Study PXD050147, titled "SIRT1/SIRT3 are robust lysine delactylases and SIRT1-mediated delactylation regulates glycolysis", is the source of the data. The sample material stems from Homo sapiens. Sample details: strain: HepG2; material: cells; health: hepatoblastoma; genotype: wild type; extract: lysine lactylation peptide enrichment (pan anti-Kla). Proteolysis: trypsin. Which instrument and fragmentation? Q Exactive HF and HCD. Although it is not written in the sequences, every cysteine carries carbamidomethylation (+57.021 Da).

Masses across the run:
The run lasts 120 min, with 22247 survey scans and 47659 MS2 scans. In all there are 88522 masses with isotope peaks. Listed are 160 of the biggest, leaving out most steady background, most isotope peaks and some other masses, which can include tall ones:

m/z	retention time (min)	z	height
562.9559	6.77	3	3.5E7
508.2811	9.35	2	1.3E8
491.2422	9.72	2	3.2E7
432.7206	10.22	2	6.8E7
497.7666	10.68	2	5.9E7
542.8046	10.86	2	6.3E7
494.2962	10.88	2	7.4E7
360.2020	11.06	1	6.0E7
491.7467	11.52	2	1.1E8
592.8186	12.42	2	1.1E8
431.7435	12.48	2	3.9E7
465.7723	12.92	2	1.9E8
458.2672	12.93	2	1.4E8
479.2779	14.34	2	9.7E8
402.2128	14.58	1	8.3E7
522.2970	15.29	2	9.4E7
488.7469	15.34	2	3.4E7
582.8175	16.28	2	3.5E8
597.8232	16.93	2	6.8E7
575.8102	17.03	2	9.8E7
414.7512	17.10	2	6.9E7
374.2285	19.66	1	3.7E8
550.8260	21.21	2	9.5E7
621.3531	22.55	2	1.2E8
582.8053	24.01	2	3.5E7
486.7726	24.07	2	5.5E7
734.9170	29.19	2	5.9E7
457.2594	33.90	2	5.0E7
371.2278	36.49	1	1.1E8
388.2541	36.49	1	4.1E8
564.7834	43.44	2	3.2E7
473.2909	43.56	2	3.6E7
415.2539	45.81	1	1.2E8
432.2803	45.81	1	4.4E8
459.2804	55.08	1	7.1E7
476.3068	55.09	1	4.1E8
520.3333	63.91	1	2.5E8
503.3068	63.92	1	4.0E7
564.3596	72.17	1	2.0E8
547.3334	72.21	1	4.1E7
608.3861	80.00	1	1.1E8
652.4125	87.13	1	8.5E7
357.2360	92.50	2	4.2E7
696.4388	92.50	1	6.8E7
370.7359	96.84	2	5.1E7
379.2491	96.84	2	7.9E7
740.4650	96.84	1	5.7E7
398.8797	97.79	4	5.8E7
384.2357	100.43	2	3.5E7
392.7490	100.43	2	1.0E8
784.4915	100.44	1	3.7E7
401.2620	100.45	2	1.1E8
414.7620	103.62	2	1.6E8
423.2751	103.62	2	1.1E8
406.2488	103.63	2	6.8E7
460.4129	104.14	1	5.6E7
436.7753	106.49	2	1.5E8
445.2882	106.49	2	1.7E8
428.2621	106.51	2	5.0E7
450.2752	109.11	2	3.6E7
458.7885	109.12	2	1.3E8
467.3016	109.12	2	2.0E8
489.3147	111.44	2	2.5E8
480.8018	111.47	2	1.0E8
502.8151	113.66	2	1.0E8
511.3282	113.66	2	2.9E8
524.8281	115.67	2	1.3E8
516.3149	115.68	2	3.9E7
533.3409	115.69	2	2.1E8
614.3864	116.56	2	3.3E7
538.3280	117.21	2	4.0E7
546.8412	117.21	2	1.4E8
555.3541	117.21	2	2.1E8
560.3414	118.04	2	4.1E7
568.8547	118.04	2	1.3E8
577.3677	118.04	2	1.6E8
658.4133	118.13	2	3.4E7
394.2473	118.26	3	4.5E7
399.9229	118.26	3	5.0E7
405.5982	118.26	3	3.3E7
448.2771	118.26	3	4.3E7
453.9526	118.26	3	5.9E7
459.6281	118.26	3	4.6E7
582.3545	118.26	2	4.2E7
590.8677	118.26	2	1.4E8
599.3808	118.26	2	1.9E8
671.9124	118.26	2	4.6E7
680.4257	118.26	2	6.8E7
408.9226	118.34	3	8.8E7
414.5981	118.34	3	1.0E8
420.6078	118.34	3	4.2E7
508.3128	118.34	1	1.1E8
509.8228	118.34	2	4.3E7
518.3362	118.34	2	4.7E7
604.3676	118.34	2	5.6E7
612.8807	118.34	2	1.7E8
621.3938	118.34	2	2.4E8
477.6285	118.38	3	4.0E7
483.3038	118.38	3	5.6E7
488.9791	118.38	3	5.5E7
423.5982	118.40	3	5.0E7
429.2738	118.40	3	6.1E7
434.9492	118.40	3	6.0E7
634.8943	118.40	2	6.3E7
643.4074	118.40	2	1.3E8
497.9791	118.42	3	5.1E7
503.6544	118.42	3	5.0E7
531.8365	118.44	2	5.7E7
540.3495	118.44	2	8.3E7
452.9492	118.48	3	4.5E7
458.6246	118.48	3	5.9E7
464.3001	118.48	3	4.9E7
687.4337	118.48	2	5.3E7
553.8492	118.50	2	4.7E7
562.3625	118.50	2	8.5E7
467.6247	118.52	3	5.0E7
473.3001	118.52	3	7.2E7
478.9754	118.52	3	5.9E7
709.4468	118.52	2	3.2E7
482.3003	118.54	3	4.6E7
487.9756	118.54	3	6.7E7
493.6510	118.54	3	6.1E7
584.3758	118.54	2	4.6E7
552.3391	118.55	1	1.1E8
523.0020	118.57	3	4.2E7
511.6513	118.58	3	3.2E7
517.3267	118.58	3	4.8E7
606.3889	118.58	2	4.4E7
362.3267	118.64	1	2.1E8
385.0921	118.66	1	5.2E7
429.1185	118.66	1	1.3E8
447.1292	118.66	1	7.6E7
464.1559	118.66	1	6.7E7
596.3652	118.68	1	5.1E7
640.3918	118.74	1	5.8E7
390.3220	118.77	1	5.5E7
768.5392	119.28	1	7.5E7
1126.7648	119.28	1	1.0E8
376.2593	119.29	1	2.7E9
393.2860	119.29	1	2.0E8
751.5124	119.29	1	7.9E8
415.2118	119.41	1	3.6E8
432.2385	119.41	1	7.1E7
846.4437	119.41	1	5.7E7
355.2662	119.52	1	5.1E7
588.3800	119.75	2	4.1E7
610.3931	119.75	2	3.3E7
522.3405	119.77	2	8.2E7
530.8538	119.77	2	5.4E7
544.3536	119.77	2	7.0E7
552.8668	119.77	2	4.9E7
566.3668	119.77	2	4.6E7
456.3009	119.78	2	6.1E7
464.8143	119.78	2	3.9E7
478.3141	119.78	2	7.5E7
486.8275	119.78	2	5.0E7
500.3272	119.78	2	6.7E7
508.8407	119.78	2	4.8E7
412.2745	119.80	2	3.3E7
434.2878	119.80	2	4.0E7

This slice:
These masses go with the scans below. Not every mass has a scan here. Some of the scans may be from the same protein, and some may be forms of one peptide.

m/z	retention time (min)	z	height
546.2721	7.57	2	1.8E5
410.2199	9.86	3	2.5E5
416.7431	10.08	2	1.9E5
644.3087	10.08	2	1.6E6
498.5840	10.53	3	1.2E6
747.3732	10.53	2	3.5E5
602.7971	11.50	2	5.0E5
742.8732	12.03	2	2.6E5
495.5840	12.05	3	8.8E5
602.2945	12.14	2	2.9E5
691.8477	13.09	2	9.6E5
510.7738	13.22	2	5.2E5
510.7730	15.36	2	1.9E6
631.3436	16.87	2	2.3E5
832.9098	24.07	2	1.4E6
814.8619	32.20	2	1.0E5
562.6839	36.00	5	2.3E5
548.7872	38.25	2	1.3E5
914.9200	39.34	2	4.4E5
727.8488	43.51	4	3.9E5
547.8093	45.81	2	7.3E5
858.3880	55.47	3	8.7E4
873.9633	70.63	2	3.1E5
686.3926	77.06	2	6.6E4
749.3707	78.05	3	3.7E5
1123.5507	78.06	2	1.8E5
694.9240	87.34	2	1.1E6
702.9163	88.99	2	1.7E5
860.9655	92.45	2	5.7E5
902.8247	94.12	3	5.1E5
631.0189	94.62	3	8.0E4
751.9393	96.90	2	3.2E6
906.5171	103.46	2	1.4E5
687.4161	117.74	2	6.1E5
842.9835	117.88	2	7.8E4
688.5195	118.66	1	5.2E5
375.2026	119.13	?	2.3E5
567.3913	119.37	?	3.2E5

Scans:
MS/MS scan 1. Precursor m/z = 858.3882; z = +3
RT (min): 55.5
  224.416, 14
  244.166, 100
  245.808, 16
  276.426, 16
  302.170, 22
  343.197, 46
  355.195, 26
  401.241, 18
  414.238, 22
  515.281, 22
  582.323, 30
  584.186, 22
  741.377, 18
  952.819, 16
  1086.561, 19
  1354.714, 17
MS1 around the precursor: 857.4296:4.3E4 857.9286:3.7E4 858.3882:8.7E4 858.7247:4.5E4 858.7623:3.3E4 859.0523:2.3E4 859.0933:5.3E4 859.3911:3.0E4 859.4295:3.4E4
Marked peaks: 244.17 is y2 +PK; 515.28 is y5 +AAE; 343.20 is b3 +K(+72.02)AA; 414.24 is b4 +A; 582.32 is b6 +PA; 355.20 is y3-18
Candidate peptides:
- K(+72.02)AAAPAPEEEM(+15.99)DECEQALAAEPK (40%)
From: Elongation factor 1-gamma (EEF1G, P26641), if the peptide is right

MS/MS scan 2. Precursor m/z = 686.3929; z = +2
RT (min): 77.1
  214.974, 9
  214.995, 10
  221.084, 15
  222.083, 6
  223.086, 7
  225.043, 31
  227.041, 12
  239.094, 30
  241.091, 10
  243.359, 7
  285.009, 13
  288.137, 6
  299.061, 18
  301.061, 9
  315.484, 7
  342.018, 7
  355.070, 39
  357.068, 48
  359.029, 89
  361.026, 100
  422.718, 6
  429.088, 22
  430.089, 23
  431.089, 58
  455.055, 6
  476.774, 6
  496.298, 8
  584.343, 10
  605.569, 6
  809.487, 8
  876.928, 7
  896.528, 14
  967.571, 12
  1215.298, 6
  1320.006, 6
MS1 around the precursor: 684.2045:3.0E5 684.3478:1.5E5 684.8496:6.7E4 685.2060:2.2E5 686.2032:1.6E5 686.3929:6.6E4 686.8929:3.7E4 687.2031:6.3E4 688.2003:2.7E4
Marked peaks: 496.30 is y4; 809.49 is y6 +K(+72.02)L; 896.53 is y7 +S; 967.57 is y8 +A; 288.14 is b3-18
Candidate peptides:
- AFSVASK(+72.02)LALHR (35%)
From: Zinc finger protein 672 (ZNF672, Q499Z4), if the peptide is right

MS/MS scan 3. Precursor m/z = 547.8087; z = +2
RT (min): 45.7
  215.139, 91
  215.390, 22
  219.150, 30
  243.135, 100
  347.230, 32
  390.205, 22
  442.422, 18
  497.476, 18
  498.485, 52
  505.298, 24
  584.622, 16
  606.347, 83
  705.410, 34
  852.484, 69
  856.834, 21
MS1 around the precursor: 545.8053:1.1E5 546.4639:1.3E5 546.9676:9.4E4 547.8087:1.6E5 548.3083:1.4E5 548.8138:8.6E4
Marked peaks: 347.23 is y2 +K(+72.02)K; 505.30 is y4 +GT; 606.35 is y5 +T; 705.41 is y6 +V; 852.48 is y7 +F; 243.14 is b2 +IE; 390.21 is b3 +F; 215.14 is a2
Candidate peptides:
- IEFVTGTK(+72.02)K (80%)
- IEFVTGTKK(+72.02) (5%)
From: SAP30-binding protein (SAP30BP, Q9UHR5)

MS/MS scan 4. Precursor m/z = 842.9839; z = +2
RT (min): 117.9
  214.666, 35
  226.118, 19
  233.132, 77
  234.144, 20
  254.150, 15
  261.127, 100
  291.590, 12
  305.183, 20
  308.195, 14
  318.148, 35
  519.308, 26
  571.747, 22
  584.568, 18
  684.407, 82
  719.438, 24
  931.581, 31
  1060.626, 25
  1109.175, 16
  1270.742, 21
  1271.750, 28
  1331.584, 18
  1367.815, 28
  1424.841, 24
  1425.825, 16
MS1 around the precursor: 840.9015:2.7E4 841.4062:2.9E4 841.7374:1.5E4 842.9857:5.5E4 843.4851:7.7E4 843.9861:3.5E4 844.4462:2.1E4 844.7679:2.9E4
Marked peaks: 234.14 is y2 +SK; 305.18 is y3 +A; 519.31 is y5 +TL; 719.44 is y6 +K(+72.02); 931.58 is y8 +VL; 1060.63 is y9 +E; 1270.74 is y11 +PL; 1367.82 is y12 +P; 684.41 is y12^2+; 1424.84 is y13 +G; 261.13 is b2 +M(+15.99)L; 318.15 is b3 +G; 254.15 is b3-64; 233.13 is a2; 308.20 is internal-PPL; 1271.75 is y11 isotope
Candidate peptides:
- M(+15.99)LGPPLEVLK(+72.02)TLASK (90%)
From: Serine/threonine-protein kinase greatwall (MASTL, Q96GX5)

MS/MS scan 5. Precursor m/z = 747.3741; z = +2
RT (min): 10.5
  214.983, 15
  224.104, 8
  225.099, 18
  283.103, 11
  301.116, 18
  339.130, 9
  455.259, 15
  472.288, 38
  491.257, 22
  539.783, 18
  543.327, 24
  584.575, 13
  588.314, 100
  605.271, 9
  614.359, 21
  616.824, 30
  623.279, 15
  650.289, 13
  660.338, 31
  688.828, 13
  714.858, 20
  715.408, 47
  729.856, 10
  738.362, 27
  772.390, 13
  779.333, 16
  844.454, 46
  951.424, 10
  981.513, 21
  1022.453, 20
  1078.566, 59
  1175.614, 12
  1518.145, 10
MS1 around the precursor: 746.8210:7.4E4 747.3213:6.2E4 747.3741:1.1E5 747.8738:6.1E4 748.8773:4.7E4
Marked peaks: 472.29 is y3 +PK(+72.02)R; 543.33 is y4 +A; 614.36 is y5 +A; 715.41 is y6 +T; 844.45 is y7 +E; 981.51 is y8 +H; 491.26 is y8^2+; 1078.57 is y9 +P; 539.78 is y9^2+; 1175.61 is y10 +P; 588.31 is y10^2+; 616.82 is y11^2+ +G; 660.34 is y12^2+ +S; 650.29 is b7; 779.33 is b8 +E; 951.42 is b10 +TA; 1022.45 is b11 +A; 455.26 is y3-17; 301.12 is b4-18; 738.36 is parent-18^2+
Candidate peptides:
- SSSGPPHETAAPK(+72.02)R (90%)
From: Nuclear receptor corepressor 2 (NCOR2, Q9Y618)

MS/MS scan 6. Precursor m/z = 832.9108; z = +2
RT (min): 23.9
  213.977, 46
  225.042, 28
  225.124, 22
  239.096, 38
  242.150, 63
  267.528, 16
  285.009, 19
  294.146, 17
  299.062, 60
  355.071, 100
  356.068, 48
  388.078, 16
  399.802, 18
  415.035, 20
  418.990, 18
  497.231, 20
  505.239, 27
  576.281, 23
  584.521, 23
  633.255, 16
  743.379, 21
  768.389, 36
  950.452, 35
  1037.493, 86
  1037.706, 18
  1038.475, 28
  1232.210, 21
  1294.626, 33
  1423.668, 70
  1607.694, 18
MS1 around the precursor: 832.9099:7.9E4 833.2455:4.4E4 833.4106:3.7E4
Marked peaks: 505.24 is y4; 576.28 is y5 +A; 950.45 is y8 +SSK(+72.02); 1037.49 is y9 +S; 1294.63 is y12 +GSL; 1423.67 is y13 +E; 242.15 is b2 +LQ; 225.12 is b2-17; 497.23 is b5-18
Candidate peptides:
- LQEGSLSSSK(+72.02)ASQDR (40%)
From: Nuclear receptor corepressor 2 (NCOR2, Q9Y618), if the peptide is right

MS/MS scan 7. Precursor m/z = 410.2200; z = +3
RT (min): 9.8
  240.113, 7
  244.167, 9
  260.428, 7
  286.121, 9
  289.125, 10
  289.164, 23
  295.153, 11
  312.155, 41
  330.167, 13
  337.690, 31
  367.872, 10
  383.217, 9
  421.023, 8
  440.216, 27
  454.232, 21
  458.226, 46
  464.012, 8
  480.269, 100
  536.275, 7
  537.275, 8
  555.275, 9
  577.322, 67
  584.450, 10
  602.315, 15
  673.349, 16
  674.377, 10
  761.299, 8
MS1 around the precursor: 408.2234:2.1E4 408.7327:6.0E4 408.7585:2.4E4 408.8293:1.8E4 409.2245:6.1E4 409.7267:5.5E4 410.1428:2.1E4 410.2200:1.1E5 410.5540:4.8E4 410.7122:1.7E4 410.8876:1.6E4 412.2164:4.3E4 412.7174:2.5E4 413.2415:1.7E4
Marked peaks: 383.22 is y3 +AHR; 480.27 is y4 +P; 577.32 is y5 +P; 289.16 is y5^2+; 674.38 is y6 +P; 337.69 is y6^2+; 330.17 is b2 +EK(+72.02); 458.23 is b3 +Q; 555.28 is b4 +P; 295.15 is y2-17; 312.16 is b2-18; 440.22 is b3-18; 537.28 is b4-18
Candidate peptides:
- EK(+72.02)QPPPPAHR (75%)
From: Interferon regulatory factor 2-binding protein 2 (IRF2BP2, Q7Z5L9), if the peptide is right

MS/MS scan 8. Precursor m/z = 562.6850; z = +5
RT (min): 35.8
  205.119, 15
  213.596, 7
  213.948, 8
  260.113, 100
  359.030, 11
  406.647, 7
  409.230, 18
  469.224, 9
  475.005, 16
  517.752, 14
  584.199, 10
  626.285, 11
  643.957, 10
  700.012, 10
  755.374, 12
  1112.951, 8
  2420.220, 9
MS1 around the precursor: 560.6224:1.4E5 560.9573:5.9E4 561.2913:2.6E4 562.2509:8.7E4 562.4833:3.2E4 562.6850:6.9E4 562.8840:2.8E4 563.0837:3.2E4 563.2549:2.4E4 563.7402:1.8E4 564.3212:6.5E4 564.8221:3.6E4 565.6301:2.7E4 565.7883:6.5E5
Marked peaks: 409.23 is y3 +PHR; 205.12 is y3^2+; 469.22 is y9^2+; 517.75 is y10^2+ +P; 755.37 is b14^2+
Candidate peptides:
- TPAK(+72.02)NLAPHHASPDPPAPPASASDPHR selected as M+1 (40%)
From: Nuclear receptor corepressor 2 (NCOR2, Q9Y618), if the peptide is right

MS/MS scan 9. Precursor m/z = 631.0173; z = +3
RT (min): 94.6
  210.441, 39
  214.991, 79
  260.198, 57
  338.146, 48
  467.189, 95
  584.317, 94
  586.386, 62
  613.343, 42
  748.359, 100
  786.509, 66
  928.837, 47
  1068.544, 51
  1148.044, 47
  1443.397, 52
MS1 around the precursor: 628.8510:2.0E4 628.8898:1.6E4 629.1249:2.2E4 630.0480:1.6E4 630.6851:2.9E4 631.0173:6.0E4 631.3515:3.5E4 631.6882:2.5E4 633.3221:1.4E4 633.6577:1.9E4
Marked peaks: 260.20 is y2 +IK; 586.39 is y6; 786.51 is y7 +K(+72.02); 338.15 is b3 +EAH; 467.19 is b4 +E; 748.36 is b7 +PLA
Candidate peptides:
- EAHEPLAVADAK(+72.02)LGGVIK selected as M+1 (40%)
From: Nucleolar protein 58 (NOP58, Q9Y2X3), if the peptide is right

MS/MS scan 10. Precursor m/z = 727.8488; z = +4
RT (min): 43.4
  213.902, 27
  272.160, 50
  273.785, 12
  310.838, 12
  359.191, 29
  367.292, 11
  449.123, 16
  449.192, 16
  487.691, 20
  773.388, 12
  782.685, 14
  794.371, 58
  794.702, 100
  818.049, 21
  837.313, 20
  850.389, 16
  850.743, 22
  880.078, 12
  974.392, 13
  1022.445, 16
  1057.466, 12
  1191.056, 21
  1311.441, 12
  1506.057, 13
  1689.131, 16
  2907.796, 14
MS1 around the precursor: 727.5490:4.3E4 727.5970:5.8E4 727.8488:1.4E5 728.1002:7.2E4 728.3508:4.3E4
Marked peaks: 449.19 is y3 +CNR; 837.31 is y7; 974.39 is y8 +H; 487.69 is y8^2+; 1057.47 is y20^2+; 1191.06 is y23^2+ +PGL; 794.37 is y23^3+; 818.05 is y24^3+ +A; 850.39 is y25^3+ +P; 272.16 is b2 +AK(+72.02); 359.19 is b3 +S; 794.70 is y23^3+ isotope
Candidate peptides:
- AK(+72.02)SPAPGLASGDRPPSVSSVHSEGDCNR selected as M+1 (40%)
From: Nuclear receptor corepressor 2 (NCOR2, Q9Y618), if the peptide is right

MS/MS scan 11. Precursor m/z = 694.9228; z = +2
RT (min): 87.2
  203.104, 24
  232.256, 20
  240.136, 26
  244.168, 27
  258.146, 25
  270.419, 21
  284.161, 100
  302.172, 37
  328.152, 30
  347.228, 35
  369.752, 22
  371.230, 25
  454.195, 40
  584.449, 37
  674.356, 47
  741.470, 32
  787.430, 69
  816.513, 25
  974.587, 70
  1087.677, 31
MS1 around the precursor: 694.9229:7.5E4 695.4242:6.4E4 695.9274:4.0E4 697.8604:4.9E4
Marked peaks: 347.23 is y2 +K(+72.02)K; 816.51 is y7; 974.59 is y9 +SA; 1087.68 is y10 +I; 203.10 is b2 +TT; 302.17 is b3 +V; 284.16 is b3-18; 240.14 is internal-SAV-18; 258.15 is internal-SAV; 371.23 is internal-VISA
Candidate peptides:
- TTVISAVGTIVK(+72.02)K (35%)
From: SAP30-binding protein (SAP30BP, Q9UHR5), if the peptide is right

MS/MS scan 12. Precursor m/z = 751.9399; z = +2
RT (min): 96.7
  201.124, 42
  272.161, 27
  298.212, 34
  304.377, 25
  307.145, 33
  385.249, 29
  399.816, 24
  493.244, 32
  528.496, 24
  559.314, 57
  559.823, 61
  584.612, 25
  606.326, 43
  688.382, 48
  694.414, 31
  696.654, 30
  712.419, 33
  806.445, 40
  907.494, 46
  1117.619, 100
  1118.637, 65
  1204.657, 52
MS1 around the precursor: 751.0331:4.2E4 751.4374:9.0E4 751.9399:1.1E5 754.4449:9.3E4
Marked peaks: 307.15 is y2 +CK; 493.24 is y4 +SV; 606.33 is y5 +L; 806.45 is y6 +K(+72.02); 907.49 is y7 +T; 1117.62 is y9 +PI; 559.31 is y9^2+; 1204.66 is y10 +S; 298.21 is b3 +IAL; 385.25 is b4 +S; 201.12 is internal-LS; 272.16 is internal-ALS; 712.42 is internal-PITK(+72.02)LS
Candidate peptides:
- IALSPITK(+72.02)LSVCK selected as M+1 (90%)
From: Nuclear pore complex protein Nup133 (NUP133, Q8WUM0)

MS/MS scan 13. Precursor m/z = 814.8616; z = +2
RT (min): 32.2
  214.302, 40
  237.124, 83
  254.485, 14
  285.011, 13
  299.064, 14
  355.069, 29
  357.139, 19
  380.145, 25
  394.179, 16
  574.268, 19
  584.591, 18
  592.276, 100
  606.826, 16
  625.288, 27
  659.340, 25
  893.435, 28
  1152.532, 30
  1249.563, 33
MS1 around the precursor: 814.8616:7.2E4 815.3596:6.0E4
Marked peaks: 394.18 is y3 +CSK; 592.28 is y5 +PT; 893.44 is y8 +STL; 1152.53 is y11 +SGD; 1249.56 is y12 +P; 625.29 is y12^2+; 380.15 is b3 +TYD; 574.27 is y5-18; 237.12 is a2; 357.14 is internal-DPSG
Candidate peptides:
- TYDPSGDSTLPTCSK (90%)
From: Nucleolar protein 58 (NOP58, Q9Y2X3)

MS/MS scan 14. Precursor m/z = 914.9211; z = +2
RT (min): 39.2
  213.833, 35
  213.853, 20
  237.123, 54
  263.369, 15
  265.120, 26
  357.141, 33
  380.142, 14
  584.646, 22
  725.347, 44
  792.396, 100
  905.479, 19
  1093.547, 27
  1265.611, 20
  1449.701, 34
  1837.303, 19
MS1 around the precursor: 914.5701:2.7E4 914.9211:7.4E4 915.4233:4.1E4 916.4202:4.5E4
Marked peaks: 792.40 is y6; 905.48 is y7 +L; 1093.55 is y9 +ST; 1265.61 is y11 +GD; 1449.70 is y13 +PS; 725.35 is y13^2+; 265.12 is b2 +TY; 380.14 is b3 +D; 237.12 is a2; 357.14 is internal-DPSG
Candidate peptides:
- TYDPSGDSTLPTCSK(+72.02)K (30%)
From: Nucleolar protein 58 (NOP58, Q9Y2X3), if the peptide is right

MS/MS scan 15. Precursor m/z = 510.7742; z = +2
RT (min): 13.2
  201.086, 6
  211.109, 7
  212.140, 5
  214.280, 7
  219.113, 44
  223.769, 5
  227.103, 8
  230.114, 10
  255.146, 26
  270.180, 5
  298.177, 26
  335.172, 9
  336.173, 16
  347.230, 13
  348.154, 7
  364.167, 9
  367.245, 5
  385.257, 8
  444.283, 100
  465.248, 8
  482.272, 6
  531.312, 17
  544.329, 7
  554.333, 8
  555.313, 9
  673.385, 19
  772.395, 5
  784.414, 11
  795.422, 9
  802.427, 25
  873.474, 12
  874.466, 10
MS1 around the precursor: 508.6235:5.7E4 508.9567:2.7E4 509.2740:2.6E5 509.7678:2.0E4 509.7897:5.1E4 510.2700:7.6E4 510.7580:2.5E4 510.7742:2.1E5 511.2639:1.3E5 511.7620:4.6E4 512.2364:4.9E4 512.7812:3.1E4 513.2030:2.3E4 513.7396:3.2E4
Marked peaks: 347.23 is y2 +K(+72.02)K; 444.28 is y3 +P; 673.39 is y5 +TQ; 802.43 is y6 +E; 873.47 is y7 +A; 219.11 is b2 +FA; 348.15 is b3 +E; 554.33 is y4-18; 555.31 is y4-17; 784.41 is y6-18; 201.09 is internal-AE; 230.11 is internal-TQ; 270.18 is internal-PK(+72.02)-28; 298.18 is internal-PK(+72.02)
Candidate peptides:
- FAETQPK(+72.02)K (85%)
- FAETQPKK(+72.02) (5%)
From: Elongation factor 1-gamma (EEF1G, P26641)

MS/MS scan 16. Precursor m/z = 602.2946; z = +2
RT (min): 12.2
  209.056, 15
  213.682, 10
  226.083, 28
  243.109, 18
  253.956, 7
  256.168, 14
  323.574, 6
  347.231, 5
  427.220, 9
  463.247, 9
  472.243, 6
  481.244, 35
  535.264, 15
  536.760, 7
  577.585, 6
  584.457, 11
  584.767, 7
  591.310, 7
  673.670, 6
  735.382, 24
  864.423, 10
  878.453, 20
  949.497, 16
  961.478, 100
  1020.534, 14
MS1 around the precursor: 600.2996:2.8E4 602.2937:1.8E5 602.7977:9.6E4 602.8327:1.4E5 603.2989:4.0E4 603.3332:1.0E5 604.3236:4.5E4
Marked peaks: 535.26 is y4; 735.38 is y5 +K(+72.02); 864.42 is y6 +E; 961.48 is y7 +P; 481.24 is y7^2+; 243.11 is b2 +NQ; 472.24 is y7-18^2+; 536.76 is y8-17^2+; 226.08 is b2-17; 427.22 is internal-PEK(+72.02)
Candidate peptides:
- NQPEK(+72.02)TCVR (75%)
From: YTH domain-containing protein 1 (YTHDC1, Q96MU7), if the peptide is right

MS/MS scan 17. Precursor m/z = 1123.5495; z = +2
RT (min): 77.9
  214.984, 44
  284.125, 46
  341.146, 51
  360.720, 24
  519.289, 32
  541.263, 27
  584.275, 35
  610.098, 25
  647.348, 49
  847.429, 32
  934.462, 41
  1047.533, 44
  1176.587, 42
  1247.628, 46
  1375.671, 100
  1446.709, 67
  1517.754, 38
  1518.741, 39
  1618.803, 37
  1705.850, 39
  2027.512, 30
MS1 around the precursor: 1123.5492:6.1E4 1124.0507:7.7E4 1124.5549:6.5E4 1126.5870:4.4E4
Marked peaks: 519.29 is y4; 647.35 is y6 +GA; 847.43 is y8 +AE; 934.46 is y9 +S; 1047.53 is y10 +L; 1176.59 is y11 +E; 1247.63 is y12 +A; 1375.67 is y14 +GA; 1446.71 is y15 +A; 1517.75 is y16 +A; 1618.80 is y17 +T; 1705.85 is y18 +S; 341.15 is b4; 541.26 is b6 +SL; 284.13 is internal-PAD
Candidate peptides:
- GPADSLSTAAGAAELSAEGAGK(+72.02)SR (90%)
From: Interferon regulatory factor 2-binding protein 2 (IRF2BP2, Q7Z5L9)

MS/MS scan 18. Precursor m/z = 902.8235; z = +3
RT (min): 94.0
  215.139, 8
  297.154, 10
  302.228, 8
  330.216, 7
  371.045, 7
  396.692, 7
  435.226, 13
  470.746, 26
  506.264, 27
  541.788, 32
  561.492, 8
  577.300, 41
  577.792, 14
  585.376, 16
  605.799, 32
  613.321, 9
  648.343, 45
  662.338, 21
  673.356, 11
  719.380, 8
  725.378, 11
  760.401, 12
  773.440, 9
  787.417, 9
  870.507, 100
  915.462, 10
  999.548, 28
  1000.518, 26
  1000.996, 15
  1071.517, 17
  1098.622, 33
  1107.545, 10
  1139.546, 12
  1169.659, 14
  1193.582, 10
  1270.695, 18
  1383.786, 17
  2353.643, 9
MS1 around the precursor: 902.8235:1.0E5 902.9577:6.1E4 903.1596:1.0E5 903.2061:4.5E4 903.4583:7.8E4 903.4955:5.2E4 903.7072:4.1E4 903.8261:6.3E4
Marked peaks: 585.38 is y5; 773.44 is y7 +ST; 870.51 is y8 +P; 999.55 is y9 +E; 1098.62 is y10 +V; 1169.66 is y11 +A; 1270.70 is y12 +T; 1383.79 is y13 +I; 648.34 is b6; 605.80 is b11^2+; 662.34 is b12^2+ +I; 1193.58 is b11-17; 760.40 is b14-18^2+; 215.14 is internal-IT
Candidate peptides:
- PSVLHNTGM(+15.99)K(+72.02)GIITAVEPSTPTVLR (40%)
From: Nuclear receptor corepressor 2 (NCOR2, Q9Y618), if the peptide is right

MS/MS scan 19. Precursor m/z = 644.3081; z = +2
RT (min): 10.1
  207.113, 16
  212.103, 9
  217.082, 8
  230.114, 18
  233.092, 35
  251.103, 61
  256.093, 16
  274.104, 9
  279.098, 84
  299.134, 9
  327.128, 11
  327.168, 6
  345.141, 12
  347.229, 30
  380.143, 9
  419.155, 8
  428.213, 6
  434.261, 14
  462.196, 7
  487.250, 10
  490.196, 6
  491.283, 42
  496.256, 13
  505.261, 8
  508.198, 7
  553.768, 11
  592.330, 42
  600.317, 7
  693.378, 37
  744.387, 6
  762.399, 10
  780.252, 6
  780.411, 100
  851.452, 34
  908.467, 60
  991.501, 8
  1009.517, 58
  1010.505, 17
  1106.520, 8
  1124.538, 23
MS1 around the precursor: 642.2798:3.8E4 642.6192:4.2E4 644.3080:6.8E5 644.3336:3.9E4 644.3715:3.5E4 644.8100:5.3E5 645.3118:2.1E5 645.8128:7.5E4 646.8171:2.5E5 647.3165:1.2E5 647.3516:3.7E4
Marked peaks: 347.23 is y2 +K(+72.02)K; 434.26 is y3 +S; 491.28 is y4 +G; 592.33 is y5 +T; 693.38 is y6 +T; 780.41 is y7 +S; 851.45 is y8 +A; 908.47 is y9 +G; 1009.52 is y10 +T; 505.26 is y10^2+; 1124.54 is y11 +D; 279.10 is b2 +YD; 380.14 is b3 +T; 508.20 is b5 +GA; 762.40 is y7-18; 991.50 is y10-18; 496.26 is y10-18^2+; 553.77 is y11-18^2+; 419.16 is b4-18; 490.20 is b5-18; 251.10 is a2; 212.10 is internal-TGA-18; 217.08 is internal-DT; 230.11 is internal-TGA; 256.09 is internal-DTG-18; 274.10 is internal-DTG; 345.14 is internal-DTGA
Candidate peptides:
- YDTGASTTGSK(+72.02)K (90%)
From: Nuclear receptor corepressor 2 (NCOR2, Q9Y618)

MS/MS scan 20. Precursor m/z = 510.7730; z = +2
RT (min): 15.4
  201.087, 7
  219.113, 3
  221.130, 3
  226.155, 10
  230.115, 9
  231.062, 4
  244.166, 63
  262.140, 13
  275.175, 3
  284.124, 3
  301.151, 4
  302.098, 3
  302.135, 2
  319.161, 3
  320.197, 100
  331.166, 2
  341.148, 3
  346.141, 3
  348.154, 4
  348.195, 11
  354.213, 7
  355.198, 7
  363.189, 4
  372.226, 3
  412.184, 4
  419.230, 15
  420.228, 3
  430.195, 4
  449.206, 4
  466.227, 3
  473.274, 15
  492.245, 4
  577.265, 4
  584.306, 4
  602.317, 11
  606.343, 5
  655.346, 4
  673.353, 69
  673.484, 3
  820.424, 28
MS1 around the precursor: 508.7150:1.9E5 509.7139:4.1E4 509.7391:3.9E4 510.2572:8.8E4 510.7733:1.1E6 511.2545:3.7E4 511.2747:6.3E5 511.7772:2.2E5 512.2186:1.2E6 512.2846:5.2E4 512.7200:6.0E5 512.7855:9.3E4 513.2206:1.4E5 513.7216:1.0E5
Marked peaks: 244.17 is y2 +PK; 372.23 is y3 +Q; 473.27 is y4 +T; 602.32 is y5 +E; 673.35 is y6 +A; 820.42 is y7 +F; 348.20 is b2 +K(+72.02)F; 419.23 is b3 +A; 226.16 is y2-18; 354.21 is y3-18; 355.20 is y3-17; 584.31 is y5-18; 655.35 is y6-18; 331.17 is b2-17; 320.20 is a2; 201.09 is internal-AE; 219.11 is internal-FA; 230.12 is internal-TQ; 284.12 is internal-AET-18; 302.14 is internal-AET; 430.20 is internal-AETQ; 449.21 is internal-FAET
Candidate peptides:
- K(+72.02)FAETQPK (90%)
From: Elongation factor 1-gamma (EEF1G, P26641)

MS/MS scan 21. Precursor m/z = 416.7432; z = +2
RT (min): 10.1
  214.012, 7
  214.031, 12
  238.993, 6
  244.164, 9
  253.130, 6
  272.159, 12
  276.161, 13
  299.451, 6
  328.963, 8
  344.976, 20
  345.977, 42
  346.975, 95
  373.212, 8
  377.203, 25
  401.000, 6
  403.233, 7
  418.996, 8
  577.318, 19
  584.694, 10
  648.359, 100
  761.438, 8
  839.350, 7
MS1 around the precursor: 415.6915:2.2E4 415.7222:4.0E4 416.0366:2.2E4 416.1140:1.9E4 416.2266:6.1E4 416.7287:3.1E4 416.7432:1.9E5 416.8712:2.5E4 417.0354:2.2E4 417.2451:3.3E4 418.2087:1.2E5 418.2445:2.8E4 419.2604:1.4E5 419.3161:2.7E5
Marked peaks: 276.16 is y2 +EK; 377.20 is y3 +T; 577.32 is y4 +K(+72.02); 648.36 is y5 +A; 761.44 is y6 +L; 373.21 is internal-AK(+72.02)T
Candidate peptides:
- ALAK(+72.02)TEK (75%)
From: Nucleolar protein 58 (NOP58, Q9Y2X3), if the peptide is right

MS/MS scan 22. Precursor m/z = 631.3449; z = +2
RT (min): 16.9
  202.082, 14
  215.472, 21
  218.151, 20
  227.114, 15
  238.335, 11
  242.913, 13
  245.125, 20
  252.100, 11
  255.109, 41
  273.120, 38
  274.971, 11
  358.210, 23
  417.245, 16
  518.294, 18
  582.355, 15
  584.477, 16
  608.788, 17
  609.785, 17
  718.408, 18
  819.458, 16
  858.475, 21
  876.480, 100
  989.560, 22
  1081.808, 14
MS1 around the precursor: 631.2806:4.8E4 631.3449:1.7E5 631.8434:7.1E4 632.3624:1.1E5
Marked peaks: 218.15 is y2 +AK; 417.25 is y4 +AQ; 518.29 is y5 +T; 718.41 is y6 +K(+72.02); 819.46 is y7 +T; 876.48 is y8 +G; 989.56 is y9 +L; 202.08 is b3 +GGS; 273.12 is b4 +A; 858.48 is y8-18; 255.11 is b4-18; 245.13 is a4
Candidate peptides:
- GGSALGTK(+72.02)TAQAK (90%)
From: Coiled-coil domain-containing protein 71 (CCDC71, Q8IV32)

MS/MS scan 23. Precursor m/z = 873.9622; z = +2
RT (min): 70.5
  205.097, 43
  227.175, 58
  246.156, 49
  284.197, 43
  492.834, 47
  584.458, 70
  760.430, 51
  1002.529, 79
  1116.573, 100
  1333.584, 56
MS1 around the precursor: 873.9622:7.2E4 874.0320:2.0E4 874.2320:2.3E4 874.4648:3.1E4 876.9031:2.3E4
Marked peaks: 246.16 is y2 +AR; 760.43 is y7; 1002.53 is y10 +GAN; 1116.57 is y11 +N; 227.18 is b2 +LL; 284.20 is b3 +G; 205.10 is internal-GF
Candidate peptides:
- LLGFEANGANGSK(+72.02)AVAR (40%)
From: Interferon regulatory factor 2-binding protein 2 (IRF2BP2, Q7Z5L9), if the peptide is right

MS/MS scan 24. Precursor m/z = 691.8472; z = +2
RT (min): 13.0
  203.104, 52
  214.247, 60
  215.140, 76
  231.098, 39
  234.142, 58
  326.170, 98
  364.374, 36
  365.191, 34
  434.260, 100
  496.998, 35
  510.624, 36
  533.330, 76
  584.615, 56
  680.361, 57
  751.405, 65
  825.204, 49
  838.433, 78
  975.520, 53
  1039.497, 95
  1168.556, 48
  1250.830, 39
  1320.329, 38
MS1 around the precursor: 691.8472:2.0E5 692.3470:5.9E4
Marked peaks: 234.14 is y2 +SK; 434.26 is y3 +K(+72.02); 533.33 is y4 +V; 680.36 is y5 +M(+15.99); 751.41 is y6 +A; 838.43 is y7 +S; 1039.50 is y9 +SN; 1168.56 is y10 +E; 215.14 is b2 +LT; 326.17 is b3-18; 203.10 is internal-TE-28; 231.10 is internal-TE
Candidate peptides:
- LTESNSAM(+15.99)VK(+72.02)SK (90%)
From: Nuclear receptor corepressor 2 (NCOR2, Q9Y618)

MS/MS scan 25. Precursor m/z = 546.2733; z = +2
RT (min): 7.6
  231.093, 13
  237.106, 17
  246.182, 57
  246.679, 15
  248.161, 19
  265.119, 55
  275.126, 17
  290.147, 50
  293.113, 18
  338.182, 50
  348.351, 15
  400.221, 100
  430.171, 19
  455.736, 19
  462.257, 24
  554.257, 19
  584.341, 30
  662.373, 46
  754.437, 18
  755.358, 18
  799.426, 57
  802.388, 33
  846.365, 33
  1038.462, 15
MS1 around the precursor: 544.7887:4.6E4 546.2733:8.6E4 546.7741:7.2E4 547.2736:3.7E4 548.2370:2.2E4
Marked peaks: 246.18 is y2 +VK; 462.26 is y4 +SE; 662.37 is y5 +K(+72.02); 799.43 is y6 +H; 400.22 is y6^2+; 293.11 is b2 +YE; 430.17 is b3 +H; 846.37 is b6 +K(+72.02)SE; 455.74 is y7-18^2+; 265.12 is a2; 338.18 is internal-HK(+72.02); 554.26 is internal-EHK(+72.02)S
Candidate peptides:
- YEHK(+72.02)SEVK (90%)
From: Nucleolar protein 58 (NOP58, Q9Y2X3)

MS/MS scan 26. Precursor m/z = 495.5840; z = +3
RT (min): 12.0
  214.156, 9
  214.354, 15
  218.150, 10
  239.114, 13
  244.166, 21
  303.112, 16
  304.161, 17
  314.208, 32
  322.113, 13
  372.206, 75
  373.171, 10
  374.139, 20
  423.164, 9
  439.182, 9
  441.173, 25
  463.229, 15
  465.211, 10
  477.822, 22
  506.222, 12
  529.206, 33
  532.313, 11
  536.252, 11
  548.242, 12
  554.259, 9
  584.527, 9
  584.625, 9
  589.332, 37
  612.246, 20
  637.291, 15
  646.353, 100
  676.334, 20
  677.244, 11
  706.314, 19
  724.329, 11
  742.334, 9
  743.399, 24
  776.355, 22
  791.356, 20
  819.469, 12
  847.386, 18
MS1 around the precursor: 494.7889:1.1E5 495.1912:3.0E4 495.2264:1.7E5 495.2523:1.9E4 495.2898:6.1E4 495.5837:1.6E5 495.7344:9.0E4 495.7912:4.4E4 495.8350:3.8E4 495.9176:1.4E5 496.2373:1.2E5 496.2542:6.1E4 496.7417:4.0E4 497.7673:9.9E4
Marked peaks: 218.15 is y2 +AK; 532.31 is y5 +GGK(+72.02); 589.33 is y6 +G; 646.35 is y7 +G; 743.40 is y8 +P; 372.21 is y8^2+; 441.17 is b4; 554.26 is b5 +L; 742.33 is b7 +TS; 322.11 is b3-18; 423.16 is b4-18; 536.25 is b5-18; 637.29 is b6-18; 724.33 is b7-18; 239.11 is internal-HT
Candidate peptides:
- SDHTLTSPGGGGK(+72.02)AK (90%)
From: Nuclear receptor corepressor 2 (NCOR2, Q9Y618)

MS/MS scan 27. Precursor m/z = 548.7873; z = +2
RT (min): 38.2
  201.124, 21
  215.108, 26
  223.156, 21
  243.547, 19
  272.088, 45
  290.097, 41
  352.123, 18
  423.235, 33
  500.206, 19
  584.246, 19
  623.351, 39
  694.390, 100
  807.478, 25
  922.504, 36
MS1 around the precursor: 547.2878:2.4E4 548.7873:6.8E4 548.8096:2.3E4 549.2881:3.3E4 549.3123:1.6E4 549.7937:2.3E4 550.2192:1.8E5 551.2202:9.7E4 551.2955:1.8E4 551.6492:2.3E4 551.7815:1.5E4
Marked peaks: 423.24 is y3 +TFR; 623.35 is y4 +K(+72.02); 694.39 is y5 +A; 807.48 is y6 +I; 922.50 is y7 +D; 290.10 is b3 +SSD; 272.09 is b3-18
Candidate peptides:
- SSDIAK(+72.02)TFR (90%)
From: Plastin-3 (PLS3, P13797)

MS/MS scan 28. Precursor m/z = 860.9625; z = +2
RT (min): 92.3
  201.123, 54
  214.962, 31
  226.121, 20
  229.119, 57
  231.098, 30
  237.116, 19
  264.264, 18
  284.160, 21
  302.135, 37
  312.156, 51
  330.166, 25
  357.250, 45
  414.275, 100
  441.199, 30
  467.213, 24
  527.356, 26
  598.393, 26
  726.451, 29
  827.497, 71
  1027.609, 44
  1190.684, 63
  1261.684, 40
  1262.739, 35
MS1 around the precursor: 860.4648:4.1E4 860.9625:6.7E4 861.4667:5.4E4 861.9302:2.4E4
Marked peaks: 357.25 is y3 +PLK; 414.28 is y4 +G; 527.36 is y5 +L; 598.39 is y6 +A; 726.45 is y7 +Q; 827.50 is y8 +T; 1027.61 is y9 +K(+72.02); 1190.68 is y10 +Y; 229.12 is b2 +DL; 330.17 is b3 +T; 312.16 is b3-18; 441.20 is b4-18; 201.12 is a2; 231.10 is internal-TE; 302.14 is internal-TEA
Candidate peptides:
- DLTEAYK(+72.02)TQALGPLK selected as M+1 (90%)
From: Nuclear receptor corepressor 2 (NCOR2, Q9Y618)

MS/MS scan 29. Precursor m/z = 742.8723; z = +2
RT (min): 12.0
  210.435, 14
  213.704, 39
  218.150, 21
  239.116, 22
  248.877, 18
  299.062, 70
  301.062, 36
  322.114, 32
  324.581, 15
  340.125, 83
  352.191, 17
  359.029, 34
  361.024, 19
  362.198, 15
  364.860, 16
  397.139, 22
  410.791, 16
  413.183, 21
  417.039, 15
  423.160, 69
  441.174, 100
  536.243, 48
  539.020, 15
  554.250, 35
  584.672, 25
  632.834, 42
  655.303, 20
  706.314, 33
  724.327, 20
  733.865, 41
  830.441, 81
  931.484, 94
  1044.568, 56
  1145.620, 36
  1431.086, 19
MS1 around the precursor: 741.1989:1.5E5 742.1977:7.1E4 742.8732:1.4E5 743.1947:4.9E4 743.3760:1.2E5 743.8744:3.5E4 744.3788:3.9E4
Marked peaks: 218.15 is y2 +AK; 830.44 is y9; 931.48 is y10 +T; 1044.57 is y11 +L; 1145.62 is y12 +T; 340.13 is b3 +SDH; 441.17 is b4 +T; 554.25 is b5 +L; 655.30 is b6 +T; 632.83 is y13-18^2+; 322.11 is b3-18; 423.16 is b4-18; 536.24 is b5-18; 724.33 is b7-18; 733.87 is parent-18^2+; 239.12 is internal-HT
Candidate peptides:
- SDHTLTSPGGGGK(+72.02)AK (30%)
From: Nuclear receptor corepressor 2 (NCOR2, Q9Y618), if the peptide is right

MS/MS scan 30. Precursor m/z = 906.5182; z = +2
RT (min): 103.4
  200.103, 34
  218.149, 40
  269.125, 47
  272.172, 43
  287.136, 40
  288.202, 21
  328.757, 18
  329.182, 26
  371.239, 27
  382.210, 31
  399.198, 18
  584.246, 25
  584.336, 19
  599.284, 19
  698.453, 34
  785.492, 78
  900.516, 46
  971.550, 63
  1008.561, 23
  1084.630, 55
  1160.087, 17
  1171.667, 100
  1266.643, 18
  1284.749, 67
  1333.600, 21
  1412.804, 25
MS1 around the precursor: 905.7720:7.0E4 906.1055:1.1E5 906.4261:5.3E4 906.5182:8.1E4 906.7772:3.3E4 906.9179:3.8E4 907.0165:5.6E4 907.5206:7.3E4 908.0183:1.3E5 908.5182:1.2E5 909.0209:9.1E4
Marked peaks: 288.20 is y2 +LR; 698.45 is y5 +PLK(+72.02); 785.49 is y6 +S; 900.52 is y7 +D; 971.55 is y8 +A; 1084.63 is y9 +L; 1171.67 is y10 +S; 1284.75 is y11 +L; 1412.80 is y12 +Q; 200.10 is b2 +AQ; 287.14 is b3 +S; 269.13 is b3-18; 382.21 is b4-18; 329.18 is internal-QSL
Candidate peptides:
- AQSLQLSLADSPLK(+72.02)LR (90%)
From: Coiled-coil domain-containing protein 71 (CCDC71, Q8IV32)

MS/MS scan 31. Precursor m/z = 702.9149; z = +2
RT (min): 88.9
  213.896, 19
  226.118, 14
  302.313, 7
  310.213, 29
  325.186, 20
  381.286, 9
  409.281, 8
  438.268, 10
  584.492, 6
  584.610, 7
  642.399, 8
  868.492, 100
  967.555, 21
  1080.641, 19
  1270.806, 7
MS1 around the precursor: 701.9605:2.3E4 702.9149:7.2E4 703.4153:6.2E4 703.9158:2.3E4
Marked peaks: 642.40 is y5; 868.49 is y7 +PE; 967.56 is y8 +V; 1080.64 is y9 +I; 226.12 is b3 +GAP; 325.19 is b4 +V; 438.27 is b5 +I; 310.21 is internal-PVI; 409.28 is internal-PVIV
Candidate peptides:
- GAPVIVPELGK(+72.02)PR (35%)
From: Nuclear receptor corepressor 2 (NCOR2, Q9Y618), if the peptide is right

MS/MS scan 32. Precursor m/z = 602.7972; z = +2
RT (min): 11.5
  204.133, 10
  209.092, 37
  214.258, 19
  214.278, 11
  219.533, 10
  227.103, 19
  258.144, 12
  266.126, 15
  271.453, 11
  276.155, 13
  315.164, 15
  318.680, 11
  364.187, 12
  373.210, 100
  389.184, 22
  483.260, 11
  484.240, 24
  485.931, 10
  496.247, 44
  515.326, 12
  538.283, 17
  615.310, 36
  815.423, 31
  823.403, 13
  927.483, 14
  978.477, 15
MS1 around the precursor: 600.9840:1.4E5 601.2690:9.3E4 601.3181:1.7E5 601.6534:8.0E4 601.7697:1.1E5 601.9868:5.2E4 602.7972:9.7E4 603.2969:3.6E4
Marked peaks: 276.16 is y2 +EK; 373.21 is y3 +P; 615.31 is y5 +NQ; 815.42 is y6 +K(+72.02); 978.48 is y7 +Y; 538.28 is y8^2+ +P; 227.10 is b2 +EP; 258.14 is y2-18; 483.26 is y4-18; 484.24 is y4-17; 209.09 is b2-18; 315.16 is internal-K(+72.02)N; 364.19 is internal-YK(+72.02)
Candidate peptides:
- EPYK(+72.02)NQPEK (90%)
From: YTH domain-containing protein 1 (YTHDC1, Q96MU7)

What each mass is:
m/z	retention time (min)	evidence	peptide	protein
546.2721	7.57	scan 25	YEHK(+72.02)SEVK	NOP58
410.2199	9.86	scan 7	EK(+72.02)QPPPPAHR (uncertain)	IRF2BP2, if the peptide is right
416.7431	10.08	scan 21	ALAK(+72.02)TEK (uncertain)	NOP58, if the peptide is right
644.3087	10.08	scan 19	YDTGASTTGSK(+72.02)K	NCOR2
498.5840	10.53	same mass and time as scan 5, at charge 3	SSSGPPHETAAPK(+72.02)R	NCOR2
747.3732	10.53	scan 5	SSSGPPHETAAPK(+72.02)R	NCOR2
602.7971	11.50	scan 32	EPYK(+72.02)NQPEK	YTHDC1
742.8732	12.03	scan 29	SDHTLTSPGGGGK(+72.02)AK (only a guess)	NCOR2, if the peptide is right
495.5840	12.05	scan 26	SDHTLTSPGGGGK(+72.02)AK	NCOR2
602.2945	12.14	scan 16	NQPEK(+72.02)TCVR (uncertain)	YTHDC1, if the peptide is right
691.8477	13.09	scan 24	LTESNSAM(+15.99)VK(+72.02)SK	NCOR2
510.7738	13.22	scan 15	FAETQPK(+72.02)K (site uncertain)	EEF1G
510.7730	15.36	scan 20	K(+72.02)FAETQPK	EEF1G
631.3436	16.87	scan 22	GGSALGTK(+72.02)TAQAK	CCDC71
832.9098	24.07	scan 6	LQEGSLSSSK(+72.02)ASQDR (only a guess)	NCOR2, if the peptide is right
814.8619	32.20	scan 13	TYDPSGDSTLPTCSK	NOP58
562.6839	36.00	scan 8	TPAK(+72.02)NLAPHHASPDPPAPPASASDPHR selected as M+1 (only a guess)	NCOR2, if the peptide is right
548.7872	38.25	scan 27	SSDIAK(+72.02)TFR	PLS3
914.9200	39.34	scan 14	TYDPSGDSTLPTCSK(+72.02)K (only a guess)	NOP58, if the peptide is right
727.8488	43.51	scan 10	AK(+72.02)SPAPGLASGDRPPSVSSVHSEGDCNR selected as M+1 (only a guess)	NCOR2, if the peptide is right
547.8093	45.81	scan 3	IEFVTGTK(+72.02)K (site uncertain)	SAP30BP
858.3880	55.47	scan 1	K(+72.02)AAAPAPEEEM(+15.99)DECEQALAAEPK (only a guess)	EEF1G, if the peptide is right
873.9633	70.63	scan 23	LLGFEANGANGSK(+72.02)AVAR (only a guess)	IRF2BP2, if the peptide is right
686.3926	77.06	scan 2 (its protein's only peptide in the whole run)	AFSVASK(+72.02)LALHR (only a guess)	ZNF672, if the peptide is right (rests on one peptide)
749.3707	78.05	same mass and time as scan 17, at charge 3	GPADSLSTAAGAAELSAEGAGK(+72.02)SR	IRF2BP2
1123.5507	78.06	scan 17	GPADSLSTAAGAAELSAEGAGK(+72.02)SR	IRF2BP2
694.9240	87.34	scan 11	TTVISAVGTIVK(+72.02)K (only a guess)	SAP30BP, if the peptide is right
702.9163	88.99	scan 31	GAPVIVPELGK(+72.02)PR (only a guess)	NCOR2, if the peptide is right
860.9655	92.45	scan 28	DLTEAYK(+72.02)TQALGPLK selected as M+1	NCOR2
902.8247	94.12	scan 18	PSVLHNTGM(+15.99)K(+72.02)GIITAVEPSTPTVLR (only a guess)	NCOR2, if the peptide is right
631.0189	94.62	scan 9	EAHEPLAVADAK(+72.02)LGGVIK selected as M+1 (only a guess)	NOP58, if the peptide is right
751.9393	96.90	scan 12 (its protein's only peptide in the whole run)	IALSPITK(+72.02)LSVCK selected as M+1	NUP133 (rests on one peptide)
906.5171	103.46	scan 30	AQSLQLSLADSPLK(+72.02)LR	CCDC71
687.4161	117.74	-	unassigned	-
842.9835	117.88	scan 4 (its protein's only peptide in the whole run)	M(+15.99)LGPPLEVLK(+72.02)TLASK	MASTL (rests on one peptide)
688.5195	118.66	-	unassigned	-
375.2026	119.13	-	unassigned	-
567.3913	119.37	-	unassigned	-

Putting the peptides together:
- Scans 5, 19, 24, 26 and 28: 5 peptides of Nuclear receptor corepressor 2 (NCOR2, Q9Y618). These scans cover residues 1296-1309, 1392-1406, 1459-1470, 2272-2283 and 2387-2401 of its 2514 residues. Scans 6, 8, 10, 18, 29 and 31 may belong here too.
- Scans 13 and 25: 2 peptides of Nucleolar protein 58 (NOP58, Q9Y2X3). These scans cover residues 419-441 of its 529 residues. Scans 9, 14 and 21 may belong here too.
- Scans 15 and 20: 2 peptides of Elongation factor 1-gamma (EEF1G, P26641). These scans cover residues 220-228 of its 437 residues. Scan 1 may belong here too.
- Scans 22 and 30: 2 peptides of Coiled-coil domain-containing protein 71 (CCDC71, Q8IV32). These scans cover residues 198-213 and 272-284 of its 467 residues.